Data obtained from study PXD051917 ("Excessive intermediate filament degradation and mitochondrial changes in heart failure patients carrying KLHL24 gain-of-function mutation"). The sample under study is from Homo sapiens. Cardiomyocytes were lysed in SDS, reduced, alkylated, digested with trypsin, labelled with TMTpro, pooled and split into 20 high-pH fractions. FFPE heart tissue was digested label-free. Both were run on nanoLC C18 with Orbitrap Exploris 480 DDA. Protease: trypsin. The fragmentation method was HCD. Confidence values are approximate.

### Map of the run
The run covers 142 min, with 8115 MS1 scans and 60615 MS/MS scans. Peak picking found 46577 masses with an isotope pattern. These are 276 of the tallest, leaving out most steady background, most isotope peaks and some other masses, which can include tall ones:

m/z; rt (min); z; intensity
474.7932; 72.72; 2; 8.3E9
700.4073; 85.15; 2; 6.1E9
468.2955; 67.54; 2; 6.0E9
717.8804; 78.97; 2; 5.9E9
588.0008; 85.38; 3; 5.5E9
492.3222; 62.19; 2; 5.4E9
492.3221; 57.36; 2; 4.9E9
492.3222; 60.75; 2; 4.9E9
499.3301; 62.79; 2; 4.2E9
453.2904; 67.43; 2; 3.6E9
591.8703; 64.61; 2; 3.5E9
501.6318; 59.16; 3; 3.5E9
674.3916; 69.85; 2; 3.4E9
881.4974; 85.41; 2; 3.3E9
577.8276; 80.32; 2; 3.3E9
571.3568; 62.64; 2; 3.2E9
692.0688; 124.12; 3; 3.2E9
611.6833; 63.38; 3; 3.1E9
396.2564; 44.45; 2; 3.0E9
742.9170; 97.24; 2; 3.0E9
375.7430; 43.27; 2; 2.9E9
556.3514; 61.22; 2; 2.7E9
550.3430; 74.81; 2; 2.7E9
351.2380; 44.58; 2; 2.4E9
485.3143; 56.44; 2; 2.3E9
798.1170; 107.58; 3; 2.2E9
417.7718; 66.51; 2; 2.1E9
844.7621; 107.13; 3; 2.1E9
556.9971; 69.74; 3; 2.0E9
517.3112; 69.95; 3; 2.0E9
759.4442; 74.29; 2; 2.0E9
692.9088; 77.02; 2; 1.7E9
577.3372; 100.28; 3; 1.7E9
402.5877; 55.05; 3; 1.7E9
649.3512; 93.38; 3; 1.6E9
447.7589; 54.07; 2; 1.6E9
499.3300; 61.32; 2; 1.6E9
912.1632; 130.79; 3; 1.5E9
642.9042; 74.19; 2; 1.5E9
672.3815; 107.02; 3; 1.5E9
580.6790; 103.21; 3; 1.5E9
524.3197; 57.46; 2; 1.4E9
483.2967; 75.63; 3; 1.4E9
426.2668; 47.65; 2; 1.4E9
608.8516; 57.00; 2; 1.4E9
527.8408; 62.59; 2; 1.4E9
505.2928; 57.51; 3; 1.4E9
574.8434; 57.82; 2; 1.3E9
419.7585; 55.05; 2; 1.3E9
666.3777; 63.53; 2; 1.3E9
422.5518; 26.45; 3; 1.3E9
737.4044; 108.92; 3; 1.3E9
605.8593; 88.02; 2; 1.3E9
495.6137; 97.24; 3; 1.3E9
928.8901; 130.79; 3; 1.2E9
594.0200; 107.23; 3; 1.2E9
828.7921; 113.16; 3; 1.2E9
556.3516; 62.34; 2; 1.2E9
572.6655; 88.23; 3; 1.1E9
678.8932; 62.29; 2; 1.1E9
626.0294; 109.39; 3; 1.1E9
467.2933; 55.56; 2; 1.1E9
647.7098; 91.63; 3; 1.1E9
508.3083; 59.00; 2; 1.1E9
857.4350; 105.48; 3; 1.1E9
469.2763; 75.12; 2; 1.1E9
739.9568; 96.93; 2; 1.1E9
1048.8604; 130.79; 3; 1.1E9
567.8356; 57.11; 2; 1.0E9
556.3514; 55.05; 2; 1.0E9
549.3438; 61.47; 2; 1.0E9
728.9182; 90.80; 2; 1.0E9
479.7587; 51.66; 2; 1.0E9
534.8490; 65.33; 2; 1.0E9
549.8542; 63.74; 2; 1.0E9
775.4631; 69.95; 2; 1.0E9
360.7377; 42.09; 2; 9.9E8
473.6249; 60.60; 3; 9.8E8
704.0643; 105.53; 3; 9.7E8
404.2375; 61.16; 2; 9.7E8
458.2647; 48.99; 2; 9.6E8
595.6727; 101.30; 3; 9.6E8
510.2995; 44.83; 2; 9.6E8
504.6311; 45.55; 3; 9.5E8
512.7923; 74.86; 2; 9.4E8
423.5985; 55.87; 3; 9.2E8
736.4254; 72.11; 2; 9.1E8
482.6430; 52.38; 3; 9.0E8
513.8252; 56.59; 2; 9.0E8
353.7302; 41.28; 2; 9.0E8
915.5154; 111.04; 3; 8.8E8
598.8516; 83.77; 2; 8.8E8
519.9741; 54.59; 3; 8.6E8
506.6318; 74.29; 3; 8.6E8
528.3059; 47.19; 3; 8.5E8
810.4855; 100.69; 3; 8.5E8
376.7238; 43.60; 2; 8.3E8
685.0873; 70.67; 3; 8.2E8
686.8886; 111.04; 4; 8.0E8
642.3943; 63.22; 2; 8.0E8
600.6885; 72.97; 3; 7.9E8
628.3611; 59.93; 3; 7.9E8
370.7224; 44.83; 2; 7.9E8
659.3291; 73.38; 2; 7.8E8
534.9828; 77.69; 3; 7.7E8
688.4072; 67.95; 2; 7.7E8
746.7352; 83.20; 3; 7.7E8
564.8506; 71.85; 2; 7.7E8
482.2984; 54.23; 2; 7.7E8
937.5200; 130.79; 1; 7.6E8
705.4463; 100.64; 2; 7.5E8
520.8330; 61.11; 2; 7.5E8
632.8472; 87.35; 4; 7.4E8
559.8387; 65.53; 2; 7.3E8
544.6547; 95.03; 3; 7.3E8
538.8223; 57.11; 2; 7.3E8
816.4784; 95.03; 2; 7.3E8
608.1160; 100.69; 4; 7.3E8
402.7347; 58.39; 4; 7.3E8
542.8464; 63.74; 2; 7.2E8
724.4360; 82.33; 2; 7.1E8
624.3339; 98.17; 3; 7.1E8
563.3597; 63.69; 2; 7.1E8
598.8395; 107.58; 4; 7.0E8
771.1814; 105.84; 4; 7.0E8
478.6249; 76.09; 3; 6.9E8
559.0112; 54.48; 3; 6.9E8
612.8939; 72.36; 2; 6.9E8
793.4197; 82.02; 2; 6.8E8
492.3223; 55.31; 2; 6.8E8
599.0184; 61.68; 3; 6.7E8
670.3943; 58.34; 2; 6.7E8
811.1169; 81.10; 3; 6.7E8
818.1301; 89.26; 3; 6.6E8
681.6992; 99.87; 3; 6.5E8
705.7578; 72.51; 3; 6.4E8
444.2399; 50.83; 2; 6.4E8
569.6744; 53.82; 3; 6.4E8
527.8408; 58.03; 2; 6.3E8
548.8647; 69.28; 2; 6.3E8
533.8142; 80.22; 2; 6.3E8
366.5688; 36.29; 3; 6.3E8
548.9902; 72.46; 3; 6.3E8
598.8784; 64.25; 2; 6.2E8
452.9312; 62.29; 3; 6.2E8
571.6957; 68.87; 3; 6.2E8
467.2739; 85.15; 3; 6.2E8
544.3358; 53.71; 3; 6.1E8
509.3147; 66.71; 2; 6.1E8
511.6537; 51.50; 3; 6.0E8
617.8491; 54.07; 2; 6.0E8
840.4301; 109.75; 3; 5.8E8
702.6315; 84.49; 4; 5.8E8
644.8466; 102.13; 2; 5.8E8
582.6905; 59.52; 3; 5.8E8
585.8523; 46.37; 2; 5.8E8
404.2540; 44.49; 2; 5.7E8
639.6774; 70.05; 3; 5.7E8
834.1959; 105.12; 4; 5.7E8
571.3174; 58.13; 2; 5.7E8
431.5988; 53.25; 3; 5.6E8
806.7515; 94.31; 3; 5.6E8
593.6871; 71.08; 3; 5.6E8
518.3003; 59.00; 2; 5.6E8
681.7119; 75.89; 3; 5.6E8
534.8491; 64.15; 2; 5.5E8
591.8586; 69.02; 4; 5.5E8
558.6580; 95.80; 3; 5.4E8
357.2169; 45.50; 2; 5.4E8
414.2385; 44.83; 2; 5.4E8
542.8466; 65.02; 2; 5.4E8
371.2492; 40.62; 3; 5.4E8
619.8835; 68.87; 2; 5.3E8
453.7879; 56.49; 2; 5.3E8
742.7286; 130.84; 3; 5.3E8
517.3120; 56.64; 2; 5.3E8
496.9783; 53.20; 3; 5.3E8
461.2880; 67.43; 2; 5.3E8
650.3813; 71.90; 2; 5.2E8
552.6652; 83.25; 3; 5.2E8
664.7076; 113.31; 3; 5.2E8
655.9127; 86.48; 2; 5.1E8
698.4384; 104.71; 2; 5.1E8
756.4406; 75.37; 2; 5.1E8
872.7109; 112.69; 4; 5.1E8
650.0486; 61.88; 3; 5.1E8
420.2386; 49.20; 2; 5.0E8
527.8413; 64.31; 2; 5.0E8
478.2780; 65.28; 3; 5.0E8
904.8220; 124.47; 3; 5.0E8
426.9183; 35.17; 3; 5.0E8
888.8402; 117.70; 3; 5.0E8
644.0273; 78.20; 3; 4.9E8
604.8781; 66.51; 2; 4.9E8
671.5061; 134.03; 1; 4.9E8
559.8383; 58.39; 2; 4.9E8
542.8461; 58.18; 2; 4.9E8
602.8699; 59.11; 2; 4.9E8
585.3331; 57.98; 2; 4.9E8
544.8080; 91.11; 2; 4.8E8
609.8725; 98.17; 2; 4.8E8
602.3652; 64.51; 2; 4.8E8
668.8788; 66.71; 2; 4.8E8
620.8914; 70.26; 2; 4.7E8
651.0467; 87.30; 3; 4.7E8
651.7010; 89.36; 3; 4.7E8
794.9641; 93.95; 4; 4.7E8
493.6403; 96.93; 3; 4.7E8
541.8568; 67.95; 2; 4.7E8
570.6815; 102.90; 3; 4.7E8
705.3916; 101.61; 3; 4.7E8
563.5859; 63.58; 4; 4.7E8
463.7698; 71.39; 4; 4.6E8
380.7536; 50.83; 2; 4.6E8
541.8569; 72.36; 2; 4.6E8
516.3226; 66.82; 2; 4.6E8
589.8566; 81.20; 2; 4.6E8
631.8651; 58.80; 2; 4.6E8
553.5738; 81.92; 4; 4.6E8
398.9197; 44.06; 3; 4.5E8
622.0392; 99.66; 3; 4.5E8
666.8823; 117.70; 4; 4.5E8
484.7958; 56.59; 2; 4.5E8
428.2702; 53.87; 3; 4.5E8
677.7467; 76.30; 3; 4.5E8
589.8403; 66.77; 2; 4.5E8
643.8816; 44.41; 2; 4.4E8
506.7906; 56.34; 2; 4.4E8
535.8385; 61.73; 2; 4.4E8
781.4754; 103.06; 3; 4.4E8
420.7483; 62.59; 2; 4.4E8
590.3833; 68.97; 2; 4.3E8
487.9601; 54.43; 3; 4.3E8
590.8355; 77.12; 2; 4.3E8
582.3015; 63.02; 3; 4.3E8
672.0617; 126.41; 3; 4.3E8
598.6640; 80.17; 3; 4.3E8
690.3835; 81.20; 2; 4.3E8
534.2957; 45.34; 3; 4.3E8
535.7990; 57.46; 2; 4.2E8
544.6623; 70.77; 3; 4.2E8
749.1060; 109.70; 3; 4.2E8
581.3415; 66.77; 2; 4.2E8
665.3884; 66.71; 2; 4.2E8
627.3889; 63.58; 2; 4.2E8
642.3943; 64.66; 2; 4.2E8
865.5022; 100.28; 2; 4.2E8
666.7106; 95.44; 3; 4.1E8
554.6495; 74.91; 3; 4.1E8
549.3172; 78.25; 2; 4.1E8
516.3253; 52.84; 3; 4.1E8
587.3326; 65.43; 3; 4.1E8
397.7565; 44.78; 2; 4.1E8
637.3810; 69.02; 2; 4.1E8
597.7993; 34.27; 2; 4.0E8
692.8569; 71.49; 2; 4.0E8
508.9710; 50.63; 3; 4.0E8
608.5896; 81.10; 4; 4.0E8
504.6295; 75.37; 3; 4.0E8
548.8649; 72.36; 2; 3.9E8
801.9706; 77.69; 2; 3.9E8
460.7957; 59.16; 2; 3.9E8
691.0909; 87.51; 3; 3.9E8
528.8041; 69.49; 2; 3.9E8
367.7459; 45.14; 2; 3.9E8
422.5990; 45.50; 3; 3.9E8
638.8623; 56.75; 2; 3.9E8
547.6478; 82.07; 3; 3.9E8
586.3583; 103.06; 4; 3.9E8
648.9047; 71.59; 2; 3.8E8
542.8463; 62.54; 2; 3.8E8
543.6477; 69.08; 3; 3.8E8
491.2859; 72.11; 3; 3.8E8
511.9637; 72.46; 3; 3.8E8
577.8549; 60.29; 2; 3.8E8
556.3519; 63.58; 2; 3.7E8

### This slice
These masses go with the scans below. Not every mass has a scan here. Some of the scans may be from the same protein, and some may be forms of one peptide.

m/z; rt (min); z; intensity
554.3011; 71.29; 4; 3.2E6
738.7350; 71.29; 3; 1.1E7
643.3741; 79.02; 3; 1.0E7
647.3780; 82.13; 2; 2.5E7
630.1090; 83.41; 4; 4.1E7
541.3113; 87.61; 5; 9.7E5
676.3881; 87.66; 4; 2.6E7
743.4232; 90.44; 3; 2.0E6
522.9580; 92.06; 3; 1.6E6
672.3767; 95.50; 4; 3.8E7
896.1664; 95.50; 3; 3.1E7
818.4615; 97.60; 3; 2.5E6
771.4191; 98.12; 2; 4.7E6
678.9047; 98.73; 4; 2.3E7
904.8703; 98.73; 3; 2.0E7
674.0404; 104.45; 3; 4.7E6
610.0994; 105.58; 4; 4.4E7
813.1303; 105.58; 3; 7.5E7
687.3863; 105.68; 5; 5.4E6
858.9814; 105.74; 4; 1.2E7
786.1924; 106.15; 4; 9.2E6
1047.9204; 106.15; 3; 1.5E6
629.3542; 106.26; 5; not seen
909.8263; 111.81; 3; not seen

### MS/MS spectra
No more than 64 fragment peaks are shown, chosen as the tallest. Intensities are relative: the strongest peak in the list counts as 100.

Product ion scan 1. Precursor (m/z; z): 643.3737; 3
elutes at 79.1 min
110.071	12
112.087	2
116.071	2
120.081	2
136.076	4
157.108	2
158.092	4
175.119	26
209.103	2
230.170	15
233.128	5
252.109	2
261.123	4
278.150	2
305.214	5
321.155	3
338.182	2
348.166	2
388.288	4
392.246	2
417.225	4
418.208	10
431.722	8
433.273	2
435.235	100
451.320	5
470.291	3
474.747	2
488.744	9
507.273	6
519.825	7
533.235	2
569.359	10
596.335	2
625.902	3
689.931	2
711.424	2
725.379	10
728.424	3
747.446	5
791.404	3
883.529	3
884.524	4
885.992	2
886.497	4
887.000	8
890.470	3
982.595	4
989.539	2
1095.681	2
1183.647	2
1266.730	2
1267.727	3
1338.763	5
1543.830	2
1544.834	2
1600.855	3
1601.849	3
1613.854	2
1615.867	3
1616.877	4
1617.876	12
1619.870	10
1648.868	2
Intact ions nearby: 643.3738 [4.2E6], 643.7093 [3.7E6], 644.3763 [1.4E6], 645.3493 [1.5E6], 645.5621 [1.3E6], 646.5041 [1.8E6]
What each peak is:
m/z 112.087: imm. R-NH3
m/z 136.076: imm. Y
m/z 157.108: y1-H2O
m/z 158.092: y1-NH3
m/z 175.119: y1
m/z 233.128: int(PY-CO)
m/z 261.123: int(PY)
m/z 305.214: intact tag
m/z 321.155: y2-NH3
m/z 338.182: y2
m/z 392.246: b1
m/z 417.225: y3-H2O
m/z 418.208: y3-NH3
m/z 435.235: y3
m/z 470.291: b3^2+
m/z 507.273: b2
m/z 519.825: b4^2+
m/z 533.235: y4-NH3
m/z 569.359: b5^2+
m/z 625.902: b6^2+
m/z 689.931: b7^2+
m/z 711.424: y9^2+
m/z 747.446: b8^2+
m/z 791.404: y6
m/z 890.470: y7
m/z 989.539: y8
Candidate peptides:
1. [+304.2071]-SDK[+304.2071]VVIQDPYR [secure]
From: Titin (TTN, Q8WZ42)

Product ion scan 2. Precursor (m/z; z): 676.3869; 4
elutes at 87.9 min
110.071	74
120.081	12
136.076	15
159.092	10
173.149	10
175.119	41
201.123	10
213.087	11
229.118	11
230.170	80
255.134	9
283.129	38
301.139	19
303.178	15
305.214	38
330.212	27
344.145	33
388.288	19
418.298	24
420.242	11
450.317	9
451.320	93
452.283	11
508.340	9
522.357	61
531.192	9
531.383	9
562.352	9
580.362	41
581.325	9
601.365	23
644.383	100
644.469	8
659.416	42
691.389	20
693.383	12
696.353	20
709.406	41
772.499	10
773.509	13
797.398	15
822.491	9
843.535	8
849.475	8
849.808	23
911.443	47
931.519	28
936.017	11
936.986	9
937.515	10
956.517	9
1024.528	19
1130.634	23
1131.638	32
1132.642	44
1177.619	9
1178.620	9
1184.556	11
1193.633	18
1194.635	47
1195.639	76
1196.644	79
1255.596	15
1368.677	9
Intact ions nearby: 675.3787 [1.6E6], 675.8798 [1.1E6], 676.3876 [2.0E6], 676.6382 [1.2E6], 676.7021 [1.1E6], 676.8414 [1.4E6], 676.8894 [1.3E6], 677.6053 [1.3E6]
What each peak is:
m/z 159.092: imm. W
m/z 175.119: y1
m/z 305.214: intact tag
m/z 562.352: b4^2+
m/z 691.389: b6^2+
Candidate peptides:
1. [+304.2071]-K[+304.2071]AEWEEVTNTAVEK[+304.2071]R [uncertain]
From: Titin (TTN, Q8WZ42), if the peptide is right

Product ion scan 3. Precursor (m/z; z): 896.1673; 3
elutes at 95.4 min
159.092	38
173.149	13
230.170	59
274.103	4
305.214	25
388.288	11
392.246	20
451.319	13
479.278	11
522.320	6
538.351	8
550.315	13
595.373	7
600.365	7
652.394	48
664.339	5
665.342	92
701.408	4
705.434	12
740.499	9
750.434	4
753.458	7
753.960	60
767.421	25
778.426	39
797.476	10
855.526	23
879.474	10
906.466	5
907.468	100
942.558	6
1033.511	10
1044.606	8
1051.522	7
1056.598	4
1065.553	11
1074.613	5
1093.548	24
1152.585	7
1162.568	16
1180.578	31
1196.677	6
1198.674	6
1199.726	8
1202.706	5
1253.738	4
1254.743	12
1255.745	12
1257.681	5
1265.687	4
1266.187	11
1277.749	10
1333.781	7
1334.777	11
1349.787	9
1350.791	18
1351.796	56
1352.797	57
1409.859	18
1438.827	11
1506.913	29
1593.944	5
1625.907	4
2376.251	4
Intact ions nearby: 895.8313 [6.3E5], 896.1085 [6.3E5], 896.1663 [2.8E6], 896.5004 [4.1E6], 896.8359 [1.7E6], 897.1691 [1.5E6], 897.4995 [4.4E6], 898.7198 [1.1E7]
What each peak is:
m/z 159.092: imm. W
m/z 274.103: int(SAD)
m/z 305.214: intact tag
m/z 392.246: b1
m/z 451.319: y1
m/z 479.278: b2
m/z 522.320: a3
m/z 538.351: y2
m/z 550.315: b3
m/z 595.373: y3
m/z 600.365: y6^2+
m/z 652.394: y4
m/z 665.342: b4
m/z 705.434: y8^2+
m/z 740.499: int(PPLK[+304.2071])
m/z 750.434: a5
m/z 753.960: y9^2+
m/z 767.421: y5
m/z 778.426: b5
m/z 797.476: y10^2+
m/z 855.526: int(PPLK[+304.2071]D)
m/z 879.474: a6
m/z 907.468: b6
m/z 1065.553: a7
m/z 1093.548: b7
m/z 1152.585: a8
m/z 1162.568: b8-H2O
m/z 1180.578: b8
m/z 1199.726: y6
m/z 1409.859: y8
m/z 1506.913: y9
m/z 1593.944: y10
Candidate peptides:
1. [+304.2071]-SSADLEWSPPLK[+304.2071]DGGSK[+304.2071] [secure]
From: Titin (TTN, Q8WZ42)

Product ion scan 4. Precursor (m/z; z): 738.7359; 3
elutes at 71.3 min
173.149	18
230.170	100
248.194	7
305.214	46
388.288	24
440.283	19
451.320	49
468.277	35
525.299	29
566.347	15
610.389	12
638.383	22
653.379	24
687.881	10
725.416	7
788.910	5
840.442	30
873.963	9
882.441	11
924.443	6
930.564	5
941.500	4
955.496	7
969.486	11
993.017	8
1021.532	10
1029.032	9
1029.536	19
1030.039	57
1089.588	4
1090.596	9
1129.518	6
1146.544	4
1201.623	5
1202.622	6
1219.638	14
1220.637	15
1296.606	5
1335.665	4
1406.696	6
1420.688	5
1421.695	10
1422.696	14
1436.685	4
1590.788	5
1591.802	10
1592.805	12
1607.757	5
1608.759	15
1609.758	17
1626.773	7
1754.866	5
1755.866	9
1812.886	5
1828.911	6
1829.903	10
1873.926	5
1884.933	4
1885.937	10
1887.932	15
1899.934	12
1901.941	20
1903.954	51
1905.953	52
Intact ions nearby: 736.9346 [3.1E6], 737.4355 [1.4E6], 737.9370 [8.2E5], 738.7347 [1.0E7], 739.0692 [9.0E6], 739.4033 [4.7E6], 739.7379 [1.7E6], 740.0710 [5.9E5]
What each peak is:
m/z 305.214: intact tag
m/z 440.283: a1
m/z 451.320: y1
m/z 468.277: b1
m/z 525.299: b2
m/z 566.347: y2
m/z 610.389: a3
m/z 638.383: b3
m/z 653.379: y3
m/z 687.881: y6^2+
m/z 725.416: b4
m/z 788.910: y8^2+
m/z 840.442: b5
m/z 873.963: y10^2+
m/z 882.441: b10^2+
m/z 969.486: b6
m/z 1129.518: b7
Candidate peptides:
1. [+304.2071]-YGISDEC[+57.0215]K[+304.2071]SDK[+304.2071] [secure]
From: Titin (TTN, Q8WZ42)

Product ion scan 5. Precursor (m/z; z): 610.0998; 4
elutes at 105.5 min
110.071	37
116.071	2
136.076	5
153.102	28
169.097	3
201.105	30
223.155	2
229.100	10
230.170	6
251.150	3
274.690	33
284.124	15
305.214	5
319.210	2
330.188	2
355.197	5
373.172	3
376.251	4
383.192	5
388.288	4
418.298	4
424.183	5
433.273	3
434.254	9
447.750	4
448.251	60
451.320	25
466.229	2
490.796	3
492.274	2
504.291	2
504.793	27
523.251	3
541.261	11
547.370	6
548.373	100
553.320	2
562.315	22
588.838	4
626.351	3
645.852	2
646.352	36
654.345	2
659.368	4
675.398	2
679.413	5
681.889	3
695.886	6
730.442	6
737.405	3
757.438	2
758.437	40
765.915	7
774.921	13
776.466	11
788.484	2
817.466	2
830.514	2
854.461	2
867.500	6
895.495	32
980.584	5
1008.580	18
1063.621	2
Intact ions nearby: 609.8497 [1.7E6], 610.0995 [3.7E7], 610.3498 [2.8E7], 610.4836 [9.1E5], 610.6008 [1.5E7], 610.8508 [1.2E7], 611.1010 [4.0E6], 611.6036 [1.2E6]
What each peak is:
m/z 110.071: imm. H
m/z 169.097: int(PA)
m/z 201.105: int(PM-CO)
m/z 223.155: int(HI-CO)
m/z 229.100: int(PM)
m/z 251.150: int(HI)
m/z 274.690: y2^2+
m/z 284.124: int(GEP)
m/z 305.214: intact tag
m/z 373.172: int(DVTG)
m/z 376.251: b1
m/z 383.192: int(GEPV)
m/z 433.273: b2
m/z 448.251: b6^2+
m/z 451.320: y1
m/z 504.793: b7^2+
m/z 541.261: int(PADVTG)
m/z 548.373: y2
m/z 553.320: b8^2+
m/z 562.315: b3
m/z 588.838: b9^2+
m/z 646.352: b10^2+
m/z 659.368: b4
m/z 679.413: y3
m/z 695.886: b11^2+
m/z 730.442: a5
m/z 737.405: b12-H2O^2+
m/z 758.437: b5
m/z 765.915: b13-H2O^2+
m/z 774.921: b13^2+
m/z 776.466: y4
m/z 867.500: a6
m/z 895.495: b6
m/z 980.584: a7
m/z 1008.580: b7
Candidate peptides:
1. [+304.2071]-AGEPVHIPADVTGLPMPK[+304.2071] [secure]
From: Titin (TTN, Q8WZ42)

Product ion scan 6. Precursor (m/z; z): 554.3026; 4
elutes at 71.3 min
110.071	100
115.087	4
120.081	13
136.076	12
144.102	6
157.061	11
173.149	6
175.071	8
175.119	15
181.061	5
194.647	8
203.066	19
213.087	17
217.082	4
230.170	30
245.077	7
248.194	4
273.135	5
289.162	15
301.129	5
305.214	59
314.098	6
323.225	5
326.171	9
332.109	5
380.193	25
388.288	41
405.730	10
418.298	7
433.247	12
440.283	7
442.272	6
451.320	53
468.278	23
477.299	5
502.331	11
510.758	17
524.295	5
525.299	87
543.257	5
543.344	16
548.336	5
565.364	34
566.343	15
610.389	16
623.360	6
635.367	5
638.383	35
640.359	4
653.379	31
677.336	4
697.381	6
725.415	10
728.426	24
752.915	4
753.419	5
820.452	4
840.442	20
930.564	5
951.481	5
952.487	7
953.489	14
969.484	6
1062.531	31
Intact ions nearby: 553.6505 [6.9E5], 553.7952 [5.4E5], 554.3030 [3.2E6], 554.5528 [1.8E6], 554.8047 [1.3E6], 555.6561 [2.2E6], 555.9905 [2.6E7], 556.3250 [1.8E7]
Same neutral mass as scan 4, in a different charge state and at about the same time. The peaks in common include that scan's b2, b3, b4, b5, b6, y1, y2 and y3.
What each peak is:
m/z 136.076: imm. Y
m/z 305.214: intact tag
m/z 314.098: int(SDE-H2O)
m/z 332.109: int(SDE)
m/z 440.283: a1
m/z 451.320: y1
m/z 468.278: b1
m/z 525.299: b2
m/z 543.344: y4^2+
m/z 548.336: y2-H2O
m/z 566.343: y2
m/z 610.389: a3
m/z 623.360: y5^2+
m/z 635.367: y3-H2O
m/z 638.383: b3
m/z 653.379: y3
m/z 725.415: b4
m/z 840.442: b5
m/z 951.481: b6-H2O
m/z 969.484: b6
Candidate peptides:
1. [+304.2071]-YGISDEC[+57.0215]K[+304.2071]SDK[+304.2071] [secure]
From: Titin (TTN, Q8WZ42)

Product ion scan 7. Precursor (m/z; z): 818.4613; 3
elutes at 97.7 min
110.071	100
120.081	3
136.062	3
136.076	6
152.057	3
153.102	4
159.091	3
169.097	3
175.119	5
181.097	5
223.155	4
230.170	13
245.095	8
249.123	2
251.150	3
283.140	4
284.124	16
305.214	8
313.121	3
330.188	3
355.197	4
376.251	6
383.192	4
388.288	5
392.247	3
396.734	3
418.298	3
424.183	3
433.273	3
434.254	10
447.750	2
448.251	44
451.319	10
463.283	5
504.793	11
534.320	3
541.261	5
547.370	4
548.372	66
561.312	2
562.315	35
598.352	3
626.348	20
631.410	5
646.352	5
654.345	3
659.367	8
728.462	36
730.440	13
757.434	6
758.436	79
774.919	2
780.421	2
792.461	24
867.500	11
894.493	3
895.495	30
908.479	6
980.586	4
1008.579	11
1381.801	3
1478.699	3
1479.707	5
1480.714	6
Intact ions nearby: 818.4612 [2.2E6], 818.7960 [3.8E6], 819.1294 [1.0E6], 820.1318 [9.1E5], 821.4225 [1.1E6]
Compared with scan 5, this peptide measures about 15.99 Da heavier. The peaks in common include that scan's b6, b6^2+, b7, b7^2+, b10^2+, b13^2+, y1 and y2. Shifted by that mass: that scan's y4 to 792.461.
What each peak is:
m/z 110.071: imm. H
m/z 169.097: int(PA)
m/z 223.155: int(HI-CO)
m/z 245.095: int(PM[+15.9949])
m/z 251.150: int(HI)
m/z 284.124: int(GEP)
m/z 305.214: intact tag
m/z 376.251: b1
m/z 383.192: int(GEPV)
m/z 396.734: y4^2+
m/z 433.273: b2
m/z 448.251: b6^2+
m/z 451.319: y1
m/z 504.793: b7^2+
m/z 534.320: a3
m/z 541.261: int(PADVTG)
m/z 548.372: y2
m/z 562.315: b3
m/z 631.410: y3-CH4SO
m/z 646.352: b10^2+
m/z 659.367: b4
m/z 728.462: y4-CH4SO
m/z 730.440: a5
m/z 758.436: b5
m/z 774.919: b13^2+
m/z 792.461: y4
m/z 867.500: a6
m/z 895.495: b6
m/z 980.586: a7
m/z 1008.579: b7
m/z 1381.801: y11-CH4SO
Candidate peptides:
1. [+304.2071]-AGEPVHIPADVTGLPM[+15.9949]PK[+304.2071] [secure]
From: Titin (TTN, Q8WZ42)

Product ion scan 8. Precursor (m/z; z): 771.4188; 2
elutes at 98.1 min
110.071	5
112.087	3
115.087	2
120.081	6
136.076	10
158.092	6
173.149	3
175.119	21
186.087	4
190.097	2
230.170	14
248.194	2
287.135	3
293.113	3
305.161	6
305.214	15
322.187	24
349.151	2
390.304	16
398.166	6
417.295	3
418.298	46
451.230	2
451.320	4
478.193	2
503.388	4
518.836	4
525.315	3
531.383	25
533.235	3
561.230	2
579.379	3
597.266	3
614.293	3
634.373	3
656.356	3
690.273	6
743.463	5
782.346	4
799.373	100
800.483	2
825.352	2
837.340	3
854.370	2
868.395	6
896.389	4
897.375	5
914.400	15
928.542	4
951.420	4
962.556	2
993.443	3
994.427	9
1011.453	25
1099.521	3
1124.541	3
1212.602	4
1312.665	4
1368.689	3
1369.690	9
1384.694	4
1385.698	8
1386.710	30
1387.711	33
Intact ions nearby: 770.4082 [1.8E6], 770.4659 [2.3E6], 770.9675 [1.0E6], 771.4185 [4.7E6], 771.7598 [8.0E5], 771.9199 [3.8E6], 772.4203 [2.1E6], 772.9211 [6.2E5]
What each peak is:
m/z 112.087: imm. R-NH3
m/z 120.081: imm. F
m/z 136.076: imm. Y
m/z 158.092: y1-NH3
m/z 175.119: y1
m/z 186.087: int(GQ)
m/z 293.113: int(YE)
m/z 305.161: y2-NH3
m/z 305.214: intact tag
m/z 322.187: y2
m/z 349.151: int(GQY)
m/z 390.304: a1
m/z 398.166: int(PN[+0.9840]GQ)
m/z 418.298: b1
m/z 451.230: y3
m/z 478.193: int(GQYE)
m/z 503.388: a2
m/z 531.383: b2
m/z 561.230: int(PN[+0.9840]GQY)
m/z 597.266: y4-NH3
m/z 614.293: y4
m/z 690.273: int(PN[+0.9840]GQYE)
m/z 743.463: b4
m/z 782.346: y6-NH3
m/z 799.373: y6
m/z 800.483: b5
m/z 896.389: y7-H2O
m/z 897.375: y7-NH3
m/z 914.400: y7
m/z 928.542: b6
m/z 993.443: y8-H2O
m/z 994.427: y8-NH3
m/z 1011.453: y8
m/z 1124.541: y9
Candidate peptides:
1. [+304.2071]-LIPN[+0.9840]GQYEFR [secure]
From: Titin (TTN, Q8WZ42)

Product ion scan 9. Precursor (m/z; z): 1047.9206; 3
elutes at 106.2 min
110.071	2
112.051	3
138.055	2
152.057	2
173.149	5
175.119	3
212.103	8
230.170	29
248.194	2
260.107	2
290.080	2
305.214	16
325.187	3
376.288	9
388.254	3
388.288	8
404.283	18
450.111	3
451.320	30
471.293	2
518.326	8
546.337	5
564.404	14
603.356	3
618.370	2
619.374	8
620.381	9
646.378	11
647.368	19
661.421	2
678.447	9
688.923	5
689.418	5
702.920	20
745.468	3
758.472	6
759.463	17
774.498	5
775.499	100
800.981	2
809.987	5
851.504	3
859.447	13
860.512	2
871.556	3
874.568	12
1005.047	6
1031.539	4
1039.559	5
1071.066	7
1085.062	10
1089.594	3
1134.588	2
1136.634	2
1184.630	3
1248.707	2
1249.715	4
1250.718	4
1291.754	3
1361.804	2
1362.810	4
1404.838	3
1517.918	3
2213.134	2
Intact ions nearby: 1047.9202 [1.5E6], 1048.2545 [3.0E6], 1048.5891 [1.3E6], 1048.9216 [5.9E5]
What each peak is:
m/z 212.103: int(PN)
m/z 260.107: int(C[+57.0215]V)
m/z 290.080: int(C[+57.0215]E)
m/z 305.214: intact tag
m/z 325.187: int(PNL)
m/z 376.288: a1
m/z 388.254: y4^2+
m/z 404.283: b1
m/z 450.111: int(C[+57.0215]EC[+57.0215])
m/z 451.320: y1
m/z 518.326: b2
m/z 564.404: y2
m/z 619.374: a3
m/z 646.378: b6^2+
m/z 647.368: b3
m/z 661.421: y3-NH3
m/z 678.447: y3
m/z 702.920: b7^2+
m/z 758.472: y4-NH3
m/z 759.463: b8^2+
m/z 775.499: y4
m/z 800.981: b9-H2O^2+
m/z 809.987: b9^2+
m/z 851.504: b10-H2O^2+
m/z 859.447: b5
m/z 860.512: b10^2+
m/z 871.556: int(PDK[+304.2071]LI)
m/z 874.568: y5
m/z 1005.047: b12^2+
m/z 1085.062: b13^2+
m/z 1134.588: b14^2+
m/z 1291.754: b6
m/z 1404.838: b7
m/z 1517.918: b8
Candidate peptides:
1. [+304.2071]-VNEPDK[+304.2071]LITTC[+57.0215]EC[+57.0215]VVPNLK[+304.2071] [secure]
From: Titin (TTN, Q8WZ42)

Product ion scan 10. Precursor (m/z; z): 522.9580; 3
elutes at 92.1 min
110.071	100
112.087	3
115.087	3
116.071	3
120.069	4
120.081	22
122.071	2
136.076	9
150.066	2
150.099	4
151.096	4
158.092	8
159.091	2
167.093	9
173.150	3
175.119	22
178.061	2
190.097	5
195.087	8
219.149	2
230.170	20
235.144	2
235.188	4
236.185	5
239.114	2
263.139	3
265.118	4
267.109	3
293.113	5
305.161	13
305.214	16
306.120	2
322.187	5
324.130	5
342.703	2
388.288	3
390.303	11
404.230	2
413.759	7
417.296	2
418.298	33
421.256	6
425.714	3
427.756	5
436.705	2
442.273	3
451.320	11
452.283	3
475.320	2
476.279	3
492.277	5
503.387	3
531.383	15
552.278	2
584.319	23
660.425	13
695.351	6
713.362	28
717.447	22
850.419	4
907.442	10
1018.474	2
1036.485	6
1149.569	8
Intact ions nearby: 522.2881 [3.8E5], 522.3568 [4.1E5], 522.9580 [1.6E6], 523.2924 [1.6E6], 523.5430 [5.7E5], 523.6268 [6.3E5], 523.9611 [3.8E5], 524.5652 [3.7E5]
What each peak is:
m/z 110.071: imm. H
m/z 112.087: imm. R-NH3
m/z 120.081: imm. F
m/z 136.076: imm. Y
m/z 158.092: y1-NH3
m/z 167.093: int(GH-CO)
m/z 175.119: y1
m/z 195.087: int(GH)
m/z 235.144: int(YV-CO)
m/z 239.114: int(HE-CO)
m/z 263.139: int(YV)
m/z 265.118: int(EY-CO)
m/z 267.109: int(HE)
m/z 293.113: int(EY)
m/z 305.161: y2-NH3
m/z 305.214: intact tag
m/z 306.120: int(EGH-H2O)
m/z 322.187: y2
m/z 324.130: int(EGH)
m/z 390.303: a1
m/z 404.230: y3-NH3
m/z 418.298: b1
m/z 421.256: y3
m/z 425.714: y6^2+
m/z 427.756: b5^2+
m/z 492.277: b6^2+
m/z 503.387: a2
m/z 531.383: b2
m/z 584.319: y4
m/z 660.425: b3
m/z 695.351: y5-H2O
m/z 713.362: y5
m/z 717.447: b4
m/z 850.419: y6
m/z 907.442: y7
m/z 1018.474: y8-H2O
m/z 1036.485: y8
m/z 1149.569: y9
Candidate peptides:
1. [+304.2071]-LLEGHEYVFR [secure]
From: Titin (TTN, Q8WZ42)

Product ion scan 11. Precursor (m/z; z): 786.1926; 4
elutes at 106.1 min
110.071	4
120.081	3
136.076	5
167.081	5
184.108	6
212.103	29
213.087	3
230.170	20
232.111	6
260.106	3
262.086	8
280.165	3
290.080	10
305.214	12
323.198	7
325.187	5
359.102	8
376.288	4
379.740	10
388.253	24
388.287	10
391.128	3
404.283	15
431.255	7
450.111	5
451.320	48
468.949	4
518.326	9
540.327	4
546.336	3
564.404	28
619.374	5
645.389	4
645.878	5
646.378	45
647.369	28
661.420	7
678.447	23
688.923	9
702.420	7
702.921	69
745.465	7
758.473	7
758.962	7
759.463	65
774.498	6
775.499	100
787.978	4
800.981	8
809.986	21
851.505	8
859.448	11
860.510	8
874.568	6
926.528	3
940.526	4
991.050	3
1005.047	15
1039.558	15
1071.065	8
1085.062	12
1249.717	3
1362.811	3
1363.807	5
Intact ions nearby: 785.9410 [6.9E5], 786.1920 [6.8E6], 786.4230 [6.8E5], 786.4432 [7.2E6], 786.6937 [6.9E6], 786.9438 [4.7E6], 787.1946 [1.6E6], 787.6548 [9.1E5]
Same neutral mass as scan 9, at another charge and at about the same time. Recurring here: that scan's b12^2+, b13^2+, y1, y2, y3, y4, y4^2+ and y5.
What each peak is:
m/z 184.108: int(PN-CO)
m/z 212.103: int(PN)
m/z 213.087: int(PD)
m/z 232.111: int(C[+57.0215]V-CO)
m/z 260.106: int(C[+57.0215]V)
m/z 262.086: int(TC[+57.0215])
m/z 290.080: int(C[+57.0215]E)
m/z 305.214: intact tag
m/z 325.187: int(PNL)
m/z 376.288: a1
m/z 379.740: y4-NH3^2+
m/z 388.253: y4^2+
m/z 391.128: int(TC[+57.0215]E)
m/z 404.283: b1
m/z 450.111: int(C[+57.0215]EC[+57.0215])
m/z 451.320: y1
m/z 518.326: b2
m/z 564.404: y2
m/z 619.374: a3
m/z 645.389: int(PDK[+304.2071])
m/z 646.378: b6^2+
m/z 647.369: b3
m/z 661.420: y3-NH3
m/z 678.447: y3
m/z 702.921: b7^2+
m/z 758.473: y4-NH3
m/z 759.463: b8^2+
m/z 775.499: y4
m/z 800.981: b9-H2O^2+
m/z 809.986: b9^2+
m/z 851.505: b10-H2O^2+
m/z 859.448: b5
m/z 860.510: b10^2+
m/z 874.568: y5
m/z 940.526: b11^2+
m/z 1005.047: b12^2+
m/z 1085.062: b13^2+
Candidate peptides:
1. [+304.2071]-VNEPDK[+304.2071]LITTC[+57.0215]EC[+57.0215]VVPNLK[+304.2071] [secure]
From: Titin (TTN, Q8WZ42)

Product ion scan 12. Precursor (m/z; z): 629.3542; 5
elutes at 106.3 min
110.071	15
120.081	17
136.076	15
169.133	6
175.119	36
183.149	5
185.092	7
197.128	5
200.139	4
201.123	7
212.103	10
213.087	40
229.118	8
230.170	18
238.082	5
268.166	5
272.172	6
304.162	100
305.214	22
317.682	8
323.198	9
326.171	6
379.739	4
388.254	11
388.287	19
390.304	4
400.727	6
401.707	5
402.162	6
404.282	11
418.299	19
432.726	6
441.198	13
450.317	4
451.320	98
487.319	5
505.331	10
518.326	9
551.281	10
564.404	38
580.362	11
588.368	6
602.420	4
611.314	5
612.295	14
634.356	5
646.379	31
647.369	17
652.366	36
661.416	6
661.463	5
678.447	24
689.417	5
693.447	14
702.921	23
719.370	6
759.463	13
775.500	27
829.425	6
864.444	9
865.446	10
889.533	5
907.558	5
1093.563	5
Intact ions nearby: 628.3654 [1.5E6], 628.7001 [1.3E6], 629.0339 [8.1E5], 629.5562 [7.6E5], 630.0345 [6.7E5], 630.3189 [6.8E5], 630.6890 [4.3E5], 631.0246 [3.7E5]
What each peak is:
m/z 305.214: intact tag
m/z 379.739: y4-NH3^2+
m/z 388.254: y4^2+
m/z 404.282: b1
m/z 451.320: y1
m/z 487.319: y6^2+
m/z 518.326: b2
m/z 564.404: y2
m/z 646.379: b6^2+
m/z 647.369: b3
m/z 661.416: y3-NH3
m/z 678.447: y3
m/z 702.921: b7^2+
m/z 759.463: b8^2+
m/z 775.500: y4
Candidate peptides:
1. [+304.2071]-VNEPDK[+304.2071]LITTC[+57.0215]EC[+57.0215]VVPNLK[+304.2071] picked at isotope +1 [secure]
From: Titin (TTN, Q8WZ42)

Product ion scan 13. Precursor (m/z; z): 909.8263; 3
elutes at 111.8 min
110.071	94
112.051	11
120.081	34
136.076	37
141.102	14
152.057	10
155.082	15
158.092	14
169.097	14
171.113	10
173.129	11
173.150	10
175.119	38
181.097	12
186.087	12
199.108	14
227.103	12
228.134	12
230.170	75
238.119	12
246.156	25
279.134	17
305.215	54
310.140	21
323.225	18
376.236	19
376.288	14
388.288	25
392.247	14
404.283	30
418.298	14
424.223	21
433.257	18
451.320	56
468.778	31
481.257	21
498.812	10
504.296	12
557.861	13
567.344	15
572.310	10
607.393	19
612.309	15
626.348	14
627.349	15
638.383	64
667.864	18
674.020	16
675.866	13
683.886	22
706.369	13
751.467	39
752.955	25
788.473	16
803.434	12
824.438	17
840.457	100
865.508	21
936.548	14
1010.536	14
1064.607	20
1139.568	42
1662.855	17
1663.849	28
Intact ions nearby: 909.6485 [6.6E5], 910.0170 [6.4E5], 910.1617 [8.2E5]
What each peak is:
m/z 136.076: imm. Y
m/z 228.134: int(AGV)
m/z 305.215: intact tag
m/z 376.288: a1
m/z 404.283: b1
m/z 567.344: b2
m/z 612.309: int(PATARD)
m/z 638.383: b3
m/z 751.467: b4
m/z 840.457: y8
m/z 865.508: b5
m/z 936.548: b6
m/z 1064.607: b8
m/z 1139.568: y11
Candidate peptides:
1. [+304.2071]-VYAINAAGVGPASLPSDPATARDPI [probable]
From: Titin (TTN, Q8WZ42)

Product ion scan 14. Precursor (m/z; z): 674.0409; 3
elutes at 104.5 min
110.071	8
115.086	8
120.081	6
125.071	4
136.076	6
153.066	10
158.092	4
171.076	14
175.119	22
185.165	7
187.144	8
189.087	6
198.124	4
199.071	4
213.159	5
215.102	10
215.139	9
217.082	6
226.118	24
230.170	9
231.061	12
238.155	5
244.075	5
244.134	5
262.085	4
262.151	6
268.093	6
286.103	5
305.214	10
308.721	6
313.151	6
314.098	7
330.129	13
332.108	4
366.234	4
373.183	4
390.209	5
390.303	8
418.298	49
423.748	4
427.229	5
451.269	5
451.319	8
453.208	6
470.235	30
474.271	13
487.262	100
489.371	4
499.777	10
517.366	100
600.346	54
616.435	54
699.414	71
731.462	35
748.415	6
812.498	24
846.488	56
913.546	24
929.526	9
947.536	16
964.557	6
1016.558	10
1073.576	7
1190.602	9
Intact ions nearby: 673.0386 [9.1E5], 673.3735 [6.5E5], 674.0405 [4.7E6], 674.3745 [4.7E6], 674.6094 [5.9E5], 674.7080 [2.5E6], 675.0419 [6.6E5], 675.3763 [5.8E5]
What each peak is:
m/z 158.092: y1-NH3
m/z 175.119: y1
m/z 185.165: int(LV-CO)
m/z 187.144: int(TL-CO)
m/z 189.087: int(DT-CO)
m/z 198.124: int(PQ-CO)
m/z 199.071: int(DT-H2O)
m/z 213.159: int(LV)
m/z 215.102: int(VD)
m/z 215.139: int(TL)
m/z 217.082: int(DT)
m/z 226.118: int(PQ)
m/z 231.061: int(DD)
m/z 244.075: int(TC[+57.0215]-H2O)
m/z 244.134: y4^2+
m/z 262.085: int(TC[+57.0215])
m/z 262.151: y2
m/z 305.214: intact tag
m/z 313.151: int(PQS)
m/z 314.098: int(DDT-H2O)
m/z 330.129: int(VDD)
m/z 332.108: int(DDT)
m/z 373.183: y3-NH3
m/z 390.209: y3
m/z 390.303: a1
m/z 418.298: b1
m/z 470.235: y4-NH3
m/z 487.262: y4
m/z 489.371: a2
m/z 517.366: b2
m/z 600.346: y5
m/z 616.435: b3
m/z 699.414: y6
m/z 731.462: b4
m/z 812.498: y7
m/z 846.488: b5
m/z 913.546: y8
m/z 929.526: b6-H2O
m/z 947.536: b6
m/z 1073.576: y9
m/z 1190.602: b8-H2O
Candidate peptides:
1. [+304.2071]-LVVDDTC[+57.0215]TLVIPQSR [secure]
From: Titin (TTN, Q8WZ42)

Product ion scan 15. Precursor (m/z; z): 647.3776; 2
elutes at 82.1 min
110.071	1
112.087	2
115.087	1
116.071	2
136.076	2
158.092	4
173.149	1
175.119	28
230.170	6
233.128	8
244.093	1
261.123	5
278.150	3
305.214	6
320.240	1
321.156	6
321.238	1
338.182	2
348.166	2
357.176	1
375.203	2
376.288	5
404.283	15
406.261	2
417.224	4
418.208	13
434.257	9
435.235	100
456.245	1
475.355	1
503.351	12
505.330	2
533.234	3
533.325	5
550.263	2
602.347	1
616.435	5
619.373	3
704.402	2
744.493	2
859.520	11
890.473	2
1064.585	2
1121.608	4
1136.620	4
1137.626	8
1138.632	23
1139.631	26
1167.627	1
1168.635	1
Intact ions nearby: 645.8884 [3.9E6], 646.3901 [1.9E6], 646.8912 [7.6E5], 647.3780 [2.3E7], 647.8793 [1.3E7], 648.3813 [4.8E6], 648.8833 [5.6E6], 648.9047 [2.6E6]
Relative to scan 1, this peptide measures about 634.36 Da lighter. Shared peaks include scan 1's y1, y2, y3 and y7.
What each peak is:
m/z 112.087: imm. R-NH3
m/z 136.076: imm. Y
m/z 158.092: y1-NH3
m/z 175.119: y1
m/z 233.128: int(PY-CO)
m/z 244.093: int(QD)
m/z 261.123: int(PY)
m/z 305.214: intact tag
m/z 321.156: y2-NH3
m/z 338.182: y2
m/z 357.176: int(IQD)
m/z 376.288: a1
m/z 404.283: b1
m/z 417.224: y3-H2O
m/z 418.208: y3-NH3
m/z 435.235: y3
m/z 456.245: int(VIQD)
m/z 475.355: a2
m/z 503.351: b2
m/z 533.234: y4-NH3
m/z 550.263: y4
m/z 616.435: b3
m/z 744.493: b4
m/z 859.520: b5
m/z 890.473: y7
Candidate peptides:
1. [+304.2071]-VVIQDPYR [secure]
From: Titin (TTN, Q8WZ42)

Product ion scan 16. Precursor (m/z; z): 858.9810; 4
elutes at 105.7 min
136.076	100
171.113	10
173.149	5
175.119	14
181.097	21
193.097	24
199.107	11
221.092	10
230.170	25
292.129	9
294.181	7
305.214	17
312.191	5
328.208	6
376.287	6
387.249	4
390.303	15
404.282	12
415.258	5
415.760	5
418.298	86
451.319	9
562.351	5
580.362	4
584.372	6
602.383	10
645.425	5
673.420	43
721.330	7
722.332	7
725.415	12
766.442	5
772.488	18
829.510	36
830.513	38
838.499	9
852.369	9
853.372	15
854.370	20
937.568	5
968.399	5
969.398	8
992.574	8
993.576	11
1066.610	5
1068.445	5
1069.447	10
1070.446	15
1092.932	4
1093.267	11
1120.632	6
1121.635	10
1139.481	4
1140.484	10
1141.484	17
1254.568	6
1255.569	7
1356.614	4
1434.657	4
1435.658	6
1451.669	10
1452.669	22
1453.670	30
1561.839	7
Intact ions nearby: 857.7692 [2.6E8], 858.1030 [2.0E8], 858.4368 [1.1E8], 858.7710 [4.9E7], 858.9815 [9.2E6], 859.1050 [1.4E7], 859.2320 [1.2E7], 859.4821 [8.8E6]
What each peak is:
m/z 136.076: imm. Y
m/z 305.214: intact tag
m/z 376.287: a1
m/z 404.282: b1
m/z 451.319: y1
m/z 562.351: b3
m/z 580.362: y2
m/z 725.415: b4
m/z 766.442: y3
m/z 838.499: b5
m/z 937.568: b6
m/z 1066.610: b7
Candidate peptides:
1. [+304.2071]-VTGYIVEYK[+304.2071]EEGK[+304.2071]EEWEK[+304.2071] [secure]
From: Titin (TTN, Q8WZ42)
Another precursor seems to contribute: [+304.2071]-IPSAVGYQPTLATDMGTMQER, charge 3, m/z 857.43; its peaks: y1 175.119, b3 602.383, b4 673.420, y6 721.330, b5 772.488, b6 829.510, y7 852.369, b7 992.574, y9 1068.445, b8 1120.632, y10 1139.481

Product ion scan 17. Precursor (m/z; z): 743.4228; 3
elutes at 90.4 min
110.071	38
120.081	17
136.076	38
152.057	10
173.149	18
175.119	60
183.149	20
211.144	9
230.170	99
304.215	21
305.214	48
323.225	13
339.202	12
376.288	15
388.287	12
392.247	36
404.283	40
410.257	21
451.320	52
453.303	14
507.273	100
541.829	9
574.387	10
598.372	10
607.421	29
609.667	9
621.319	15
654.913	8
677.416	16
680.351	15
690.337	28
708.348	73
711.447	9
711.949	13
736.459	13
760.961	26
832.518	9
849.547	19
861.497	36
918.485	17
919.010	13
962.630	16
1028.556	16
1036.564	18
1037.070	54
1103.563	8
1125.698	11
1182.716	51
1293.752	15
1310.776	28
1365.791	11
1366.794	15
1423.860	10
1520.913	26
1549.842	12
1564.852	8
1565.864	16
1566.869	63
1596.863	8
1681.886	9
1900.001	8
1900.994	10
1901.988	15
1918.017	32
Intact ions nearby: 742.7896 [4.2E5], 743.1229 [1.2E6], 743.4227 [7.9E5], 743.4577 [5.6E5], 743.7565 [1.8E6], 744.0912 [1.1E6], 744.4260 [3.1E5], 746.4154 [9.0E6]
What each peak is:
m/z 136.076: imm. Y
m/z 175.119: y1
m/z 183.149: int(PI-CO)
m/z 211.144: int(PI)
m/z 304.215: y2^2+
m/z 305.214: intact tag
m/z 339.202: int(PIQ)
m/z 392.247: b1
m/z 507.273: b2
m/z 607.421: y2
m/z 621.319: b4
m/z 680.351: a5
m/z 690.337: b5-H2O
m/z 708.348: b5
m/z 736.459: y3
m/z 760.961: y10^2+
m/z 832.518: y4-NH3
m/z 849.547: y4
m/z 861.497: y13^2+
m/z 918.485: b7
m/z 919.010: y14^2+
m/z 962.630: y5
m/z 1103.563: b9
m/z 1125.698: y6
m/z 1182.716: y7
m/z 1293.752: y8-NH3
m/z 1310.776: y8
m/z 1423.860: y9
m/z 1520.913: y10
Candidate peptides:
1. [+304.2071]-SN[+0.9840]GGSPIQGYIIEK[+304.2071]R [secure]
From: Titin (TTN, Q8WZ42)

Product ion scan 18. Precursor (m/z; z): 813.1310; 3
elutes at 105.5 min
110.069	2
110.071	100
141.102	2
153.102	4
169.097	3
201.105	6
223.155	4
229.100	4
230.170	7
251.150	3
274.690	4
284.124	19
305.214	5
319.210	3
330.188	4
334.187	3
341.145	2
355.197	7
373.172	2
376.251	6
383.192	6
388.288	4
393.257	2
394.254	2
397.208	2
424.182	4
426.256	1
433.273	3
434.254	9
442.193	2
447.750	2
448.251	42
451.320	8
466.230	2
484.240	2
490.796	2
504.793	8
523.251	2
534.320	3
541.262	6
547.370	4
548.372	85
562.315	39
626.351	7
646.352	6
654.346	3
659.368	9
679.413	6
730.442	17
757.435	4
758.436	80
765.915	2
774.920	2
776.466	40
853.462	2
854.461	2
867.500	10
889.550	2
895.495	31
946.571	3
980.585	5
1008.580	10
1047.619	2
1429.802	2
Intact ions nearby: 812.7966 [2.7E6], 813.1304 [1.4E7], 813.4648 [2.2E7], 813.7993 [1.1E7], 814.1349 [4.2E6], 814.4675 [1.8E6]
The same neutral mass as scan 5, in a different charge state and at about the same time. The peaks in common include that scan's b7^2+, b10^2+, b13^2+, y1, y2, y2^2+, y3 and y4.
What each peak is:
m/z 110.071: imm. H
m/z 141.102: int(PA-CO)
m/z 169.097: int(PA)
m/z 201.105: int(PM-CO)
m/z 223.155: int(HI-CO)
m/z 229.100: int(PM)
m/z 251.150: int(HI)
m/z 274.690: y2^2+
m/z 284.124: int(GEP)
m/z 305.214: intact tag
m/z 334.187: int(PVH)
m/z 373.172: int(DVTG)
m/z 376.251: b1
m/z 383.192: int(GEPV)
m/z 397.208: int(IPAD)
m/z 433.273: b2
m/z 448.251: b6^2+
m/z 451.320: y1
m/z 484.240: int(PADVT)
m/z 504.793: b7^2+
m/z 534.320: a3
m/z 541.262: int(PADVTG)
m/z 548.372: y2
m/z 562.315: b3
m/z 646.352: b10^2+
m/z 659.368: b4
m/z 679.413: y3
m/z 730.442: a5
m/z 758.436: b5
m/z 765.915: b13-H2O^2+
m/z 774.920: b13^2+
m/z 776.466: y4
m/z 867.500: a6
m/z 889.550: y5
m/z 895.495: b6
m/z 946.571: y6
m/z 980.585: a7
m/z 1008.580: b7
m/z 1047.619: y7
m/z 1429.802: y11
Candidate peptides:
1. [+304.2071]-AGEPVHIPADVTGLPMPK[+304.2071] [secure]
From: Titin (TTN, Q8WZ42)

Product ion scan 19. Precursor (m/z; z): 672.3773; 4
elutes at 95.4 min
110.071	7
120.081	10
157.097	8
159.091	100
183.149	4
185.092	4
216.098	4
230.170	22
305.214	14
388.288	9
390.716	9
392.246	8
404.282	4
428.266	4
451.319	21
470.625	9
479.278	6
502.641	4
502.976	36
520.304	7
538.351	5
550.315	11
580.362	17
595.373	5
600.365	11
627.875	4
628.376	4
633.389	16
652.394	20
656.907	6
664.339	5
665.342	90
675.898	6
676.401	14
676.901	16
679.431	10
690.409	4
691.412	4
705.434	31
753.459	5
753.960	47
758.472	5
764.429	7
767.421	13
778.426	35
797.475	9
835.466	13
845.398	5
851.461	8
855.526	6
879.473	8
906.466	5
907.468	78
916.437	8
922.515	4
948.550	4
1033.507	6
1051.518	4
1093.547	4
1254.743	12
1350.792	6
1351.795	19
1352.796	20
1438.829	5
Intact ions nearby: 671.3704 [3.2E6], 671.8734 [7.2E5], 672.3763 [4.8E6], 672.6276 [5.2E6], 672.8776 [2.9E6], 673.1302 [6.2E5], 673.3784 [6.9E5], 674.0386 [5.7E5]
Same neutral mass as scan 3, at another charge and at about the same time. Recurring here: that scan's y2, y3, y4, y5, y6^2+, y8^2+, y9^2+ and y10^2+.
What each peak is:
m/z 157.097: int(SP-CO)
m/z 159.091: imm. W
m/z 185.092: int(SP)
m/z 305.214: intact tag
m/z 392.246: b1
m/z 451.319: y1
m/z 470.625: y8^3+
m/z 479.278: b2
m/z 502.976: y9^3+
m/z 538.351: y2
m/z 550.315: b3
m/z 595.373: y3
m/z 600.365: y6^2+
m/z 652.394: y4
m/z 656.907: y7^2+
m/z 665.342: b4
m/z 705.434: y8^2+
m/z 753.960: y9^2+
m/z 758.472: int(PLK[+304.2071]D)
m/z 767.421: y5
m/z 778.426: b5
m/z 797.475: y10^2+
m/z 855.526: int(PPLK[+304.2071]D)
m/z 879.473: a6
m/z 907.468: b6
m/z 1093.547: b7
Candidate peptides:
1. [+304.2071]-SSADLEWSPPLK[+304.2071]DGGSK[+304.2071] [secure]
From: Titin (TTN, Q8WZ42)

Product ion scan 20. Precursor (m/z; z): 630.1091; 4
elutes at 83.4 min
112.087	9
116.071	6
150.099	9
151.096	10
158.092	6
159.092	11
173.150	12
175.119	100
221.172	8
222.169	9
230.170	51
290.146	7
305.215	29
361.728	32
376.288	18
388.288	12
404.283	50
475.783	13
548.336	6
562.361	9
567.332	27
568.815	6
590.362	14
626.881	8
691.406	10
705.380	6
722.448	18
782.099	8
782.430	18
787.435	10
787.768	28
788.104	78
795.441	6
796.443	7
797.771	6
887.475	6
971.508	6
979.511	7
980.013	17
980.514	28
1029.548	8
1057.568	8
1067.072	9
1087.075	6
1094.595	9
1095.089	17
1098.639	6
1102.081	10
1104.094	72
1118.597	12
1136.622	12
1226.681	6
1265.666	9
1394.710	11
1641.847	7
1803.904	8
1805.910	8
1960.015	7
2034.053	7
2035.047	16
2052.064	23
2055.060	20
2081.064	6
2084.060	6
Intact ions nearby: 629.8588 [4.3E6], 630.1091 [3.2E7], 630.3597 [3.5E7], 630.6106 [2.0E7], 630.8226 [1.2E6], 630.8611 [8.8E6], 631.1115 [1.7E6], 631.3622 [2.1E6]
What each peak is:
m/z 112.087: imm. R-NH3
m/z 158.092: y1-NH3
m/z 159.092: imm. W
m/z 175.119: y1
m/z 290.146: y2
m/z 305.215: intact tag
m/z 361.728: y3^2+
m/z 376.288: a1
m/z 404.283: b1
m/z 475.783: y5^2+
m/z 562.361: b4^2+
m/z 568.815: y7^2+
m/z 590.362: b2
m/z 626.881: b5^2+
m/z 691.406: b3
m/z 705.380: y12^3+
m/z 722.448: y3
m/z 1057.568: y12^2+
m/z 1136.622: y7
m/z 1265.666: y8
m/z 1394.710: y9
Candidate peptides:
1. [+304.2071]-VWTK[+304.2071]EEGELDK[+304.2071]DR [secure]
From: Titin (TTN, Q8WZ42)

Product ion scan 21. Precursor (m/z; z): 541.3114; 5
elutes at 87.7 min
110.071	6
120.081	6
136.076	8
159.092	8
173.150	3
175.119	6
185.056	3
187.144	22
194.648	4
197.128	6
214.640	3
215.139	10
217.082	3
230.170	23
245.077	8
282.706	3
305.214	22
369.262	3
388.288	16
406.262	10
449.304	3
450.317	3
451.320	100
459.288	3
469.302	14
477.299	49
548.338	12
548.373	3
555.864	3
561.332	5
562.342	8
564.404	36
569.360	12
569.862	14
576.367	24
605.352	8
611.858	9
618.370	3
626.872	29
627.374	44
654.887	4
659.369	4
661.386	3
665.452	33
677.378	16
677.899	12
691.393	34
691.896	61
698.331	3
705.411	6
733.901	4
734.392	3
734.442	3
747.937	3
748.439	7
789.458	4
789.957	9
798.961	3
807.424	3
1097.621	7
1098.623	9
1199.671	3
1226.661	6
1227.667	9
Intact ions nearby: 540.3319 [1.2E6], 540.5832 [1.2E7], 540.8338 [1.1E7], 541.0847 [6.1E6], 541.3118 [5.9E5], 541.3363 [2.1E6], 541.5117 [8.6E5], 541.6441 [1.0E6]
What each peak is:
m/z 159.092: imm. W
m/z 175.119: y1
m/z 305.214: intact tag
m/z 369.262: b1^2+
m/z 469.302: b3^2+
m/z 561.332: y7^2+
m/z 562.342: b4^2+
m/z 611.858: y8^2+
m/z 661.386: y9^2+
m/z 691.393: b6^2+
Candidate peptides:
1. [+304.2071]-K[+304.2071]AEWEEVTNTAVEK[+304.2071]R [probable]
From: Titin (TTN, Q8WZ42)

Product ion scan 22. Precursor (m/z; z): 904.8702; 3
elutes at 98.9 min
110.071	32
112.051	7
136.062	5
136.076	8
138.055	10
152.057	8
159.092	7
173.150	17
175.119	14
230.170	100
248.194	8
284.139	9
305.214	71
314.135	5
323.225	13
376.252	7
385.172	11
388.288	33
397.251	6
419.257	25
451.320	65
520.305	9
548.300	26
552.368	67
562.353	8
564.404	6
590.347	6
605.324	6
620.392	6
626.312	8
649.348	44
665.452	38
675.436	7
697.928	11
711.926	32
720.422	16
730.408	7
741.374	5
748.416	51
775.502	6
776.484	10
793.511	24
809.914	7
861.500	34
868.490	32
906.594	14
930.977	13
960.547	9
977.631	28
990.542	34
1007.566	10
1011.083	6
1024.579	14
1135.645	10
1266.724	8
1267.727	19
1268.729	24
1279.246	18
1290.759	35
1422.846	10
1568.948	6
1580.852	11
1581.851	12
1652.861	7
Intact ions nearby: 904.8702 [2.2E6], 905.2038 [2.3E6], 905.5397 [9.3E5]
What each peak is:
m/z 305.214: intact tag
m/z 314.135: int(PTD)
m/z 385.172: int(PTDA)
m/z 419.257: b1
m/z 451.320: y1
m/z 520.305: a2
m/z 548.300: b2
m/z 552.368: y2
m/z 562.353: int(EK[+304.2071])
m/z 626.312: int(PTDALQ)
m/z 649.348: b3
m/z 665.452: y3
m/z 675.436: int(IEK[+304.2071])
m/z 711.926: b7^2+
m/z 720.422: a4
m/z 730.408: b4-H2O
m/z 748.416: b4
m/z 775.502: y4-H2O
m/z 776.484: y4-NH3
m/z 793.511: y4
m/z 861.500: b5
m/z 868.490: b10^2+
m/z 906.594: y5
m/z 960.547: b12^2+
m/z 977.631: y6
m/z 990.542: b6
m/z 1024.579: b13^2+
m/z 1290.759: y9
m/z 1422.846: b7
Candidate peptides:
1. [+304.2071]-NETVIEK[+304.2071]PTDALQITK[+304.2071] [secure]
From: Titin (TTN, Q8WZ42)

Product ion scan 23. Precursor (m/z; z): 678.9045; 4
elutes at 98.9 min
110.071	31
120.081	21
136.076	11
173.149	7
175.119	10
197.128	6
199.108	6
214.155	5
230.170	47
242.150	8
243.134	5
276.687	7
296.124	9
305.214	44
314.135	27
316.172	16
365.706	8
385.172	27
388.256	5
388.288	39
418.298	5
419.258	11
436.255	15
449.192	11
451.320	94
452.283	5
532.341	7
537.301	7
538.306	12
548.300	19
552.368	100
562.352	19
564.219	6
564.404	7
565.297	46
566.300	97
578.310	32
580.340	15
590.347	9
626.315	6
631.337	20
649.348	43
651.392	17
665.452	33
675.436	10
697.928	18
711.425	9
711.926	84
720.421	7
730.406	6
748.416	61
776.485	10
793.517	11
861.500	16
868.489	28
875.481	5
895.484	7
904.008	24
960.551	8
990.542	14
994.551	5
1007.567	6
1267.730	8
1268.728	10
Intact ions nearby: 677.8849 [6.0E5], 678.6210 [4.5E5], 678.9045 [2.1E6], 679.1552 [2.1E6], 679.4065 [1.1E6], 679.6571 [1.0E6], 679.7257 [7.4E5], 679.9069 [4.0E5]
Same neutral mass as scan 22, in a different charge state and at about the same time. Shared peaks include that scan's b6, b7^2+, b10^2+, b12^2+, y1, y2, y3 and y4.
What each peak is:
m/z 199.108: int(PT)
m/z 214.155: int(LQ-CO)
m/z 242.150: int(LQ)
m/z 243.134: int(IE)
m/z 276.687: y2^2+
m/z 296.124: int(PTD-H2O)
m/z 305.214: intact tag
m/z 314.135: int(PTD)
m/z 385.172: int(PTDA)
m/z 388.256: y4-H2O^2+
m/z 419.258: b1
m/z 451.320: y1
m/z 548.300: b2
m/z 552.368: y2
m/z 562.352: int(EK[+304.2071])
m/z 626.315: int(PTDALQ)
m/z 631.337: b3-H2O
m/z 649.348: b3
m/z 665.452: y3
m/z 675.436: int(IEK[+304.2071])
m/z 711.926: b7^2+
m/z 720.421: a4
m/z 730.406: b4-H2O
m/z 748.416: b4
m/z 776.485: y4-NH3
m/z 793.517: y4
m/z 861.500: b5
m/z 868.489: b10^2+
m/z 904.008: b11^2+
m/z 960.551: b12^2+
m/z 990.542: b6
Candidate peptides:
1. [+304.2071]-NETVIEK[+304.2071]PTDALQITK[+304.2071] [secure]
From: Titin (TTN, Q8WZ42)

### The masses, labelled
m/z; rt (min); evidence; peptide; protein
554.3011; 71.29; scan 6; [+304.2071]-YGISDEC[+57.0215]K[+304.2071]SDK[+304.2071]; TTN
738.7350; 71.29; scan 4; [+304.2071]-YGISDEC[+57.0215]K[+304.2071]SDK[+304.2071]; TTN
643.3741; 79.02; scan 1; [+304.2071]-SDK[+304.2071]VVIQDPYR; TTN
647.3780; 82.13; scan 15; [+304.2071]-VVIQDPYR; TTN
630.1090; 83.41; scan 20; [+304.2071]-VWTK[+304.2071]EEGELDK[+304.2071]DR; TTN
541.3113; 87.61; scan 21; [+304.2071]-K[+304.2071]AEWEEVTNTAVEK[+304.2071]R; TTN
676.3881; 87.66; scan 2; [+304.2071]-K[+304.2071]AEWEEVTNTAVEK[+304.2071]R (uncertain); TTN, if the peptide is right
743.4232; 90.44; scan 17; [+304.2071]-SN[+0.9840]GGSPIQGYIIEK[+304.2071]R; TTN
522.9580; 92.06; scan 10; [+304.2071]-LLEGHEYVFR; TTN
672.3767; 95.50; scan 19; [+304.2071]-SSADLEWSPPLK[+304.2071]DGGSK[+304.2071]; TTN
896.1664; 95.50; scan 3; [+304.2071]-SSADLEWSPPLK[+304.2071]DGGSK[+304.2071]; TTN
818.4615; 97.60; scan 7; [+304.2071]-AGEPVHIPADVTGLPM[+15.9949]PK[+304.2071]; TTN
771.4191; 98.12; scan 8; [+304.2071]-LIPN[+0.9840]GQYEFR; TTN
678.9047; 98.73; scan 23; [+304.2071]-NETVIEK[+304.2071]PTDALQITK[+304.2071]; TTN
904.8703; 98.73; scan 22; [+304.2071]-NETVIEK[+304.2071]PTDALQITK[+304.2071]; TTN
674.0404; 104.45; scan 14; [+304.2071]-LVVDDTC[+57.0215]TLVIPQSR; TTN
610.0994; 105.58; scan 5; [+304.2071]-AGEPVHIPADVTGLPMPK[+304.2071]; TTN
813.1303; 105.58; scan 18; [+304.2071]-AGEPVHIPADVTGLPMPK[+304.2071]; TTN
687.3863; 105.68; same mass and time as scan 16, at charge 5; [+304.2071]-VTGYIVEYK[+304.2071]EEGK[+304.2071]EEWEK[+304.2071]; TTN
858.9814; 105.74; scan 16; [+304.2071]-VTGYIVEYK[+304.2071]EEGK[+304.2071]EEWEK[+304.2071]; TTN
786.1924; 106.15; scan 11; [+304.2071]-VNEPDK[+304.2071]LITTC[+57.0215]EC[+57.0215]VVPNLK[+304.2071]; TTN
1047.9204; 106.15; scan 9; [+304.2071]-VNEPDK[+304.2071]LITTC[+57.0215]EC[+57.0215]VVPNLK[+304.2071]; TTN
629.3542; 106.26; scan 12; [+304.2071]-VNEPDK[+304.2071]LITTC[+57.0215]EC[+57.0215]VVPNLK[+304.2071] picked at isotope +1; TTN
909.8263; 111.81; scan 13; [+304.2071]-VYAINAAGVGPASLPSDPATARDPI; TTN

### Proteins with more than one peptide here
- Scans 1, 3, 4, 5, 6, 7, 8, 9, 10, 11, 12, 13, 14, 15, 16, 17, 18, 19, 20, 21, 22 and 23: 15 peptides of Titin (TTN, Q8WZ42). These scans cover residues 16064-16076, 16247-16261, 16339-16356, 16362-16377, 16470-16484, 16490-16499, 16506-16524, 16681-16699, 17100-17114, 17208-17217, 17322-17346 and 17362-17396 of its 34350 residues. Scan 2 may belong here too.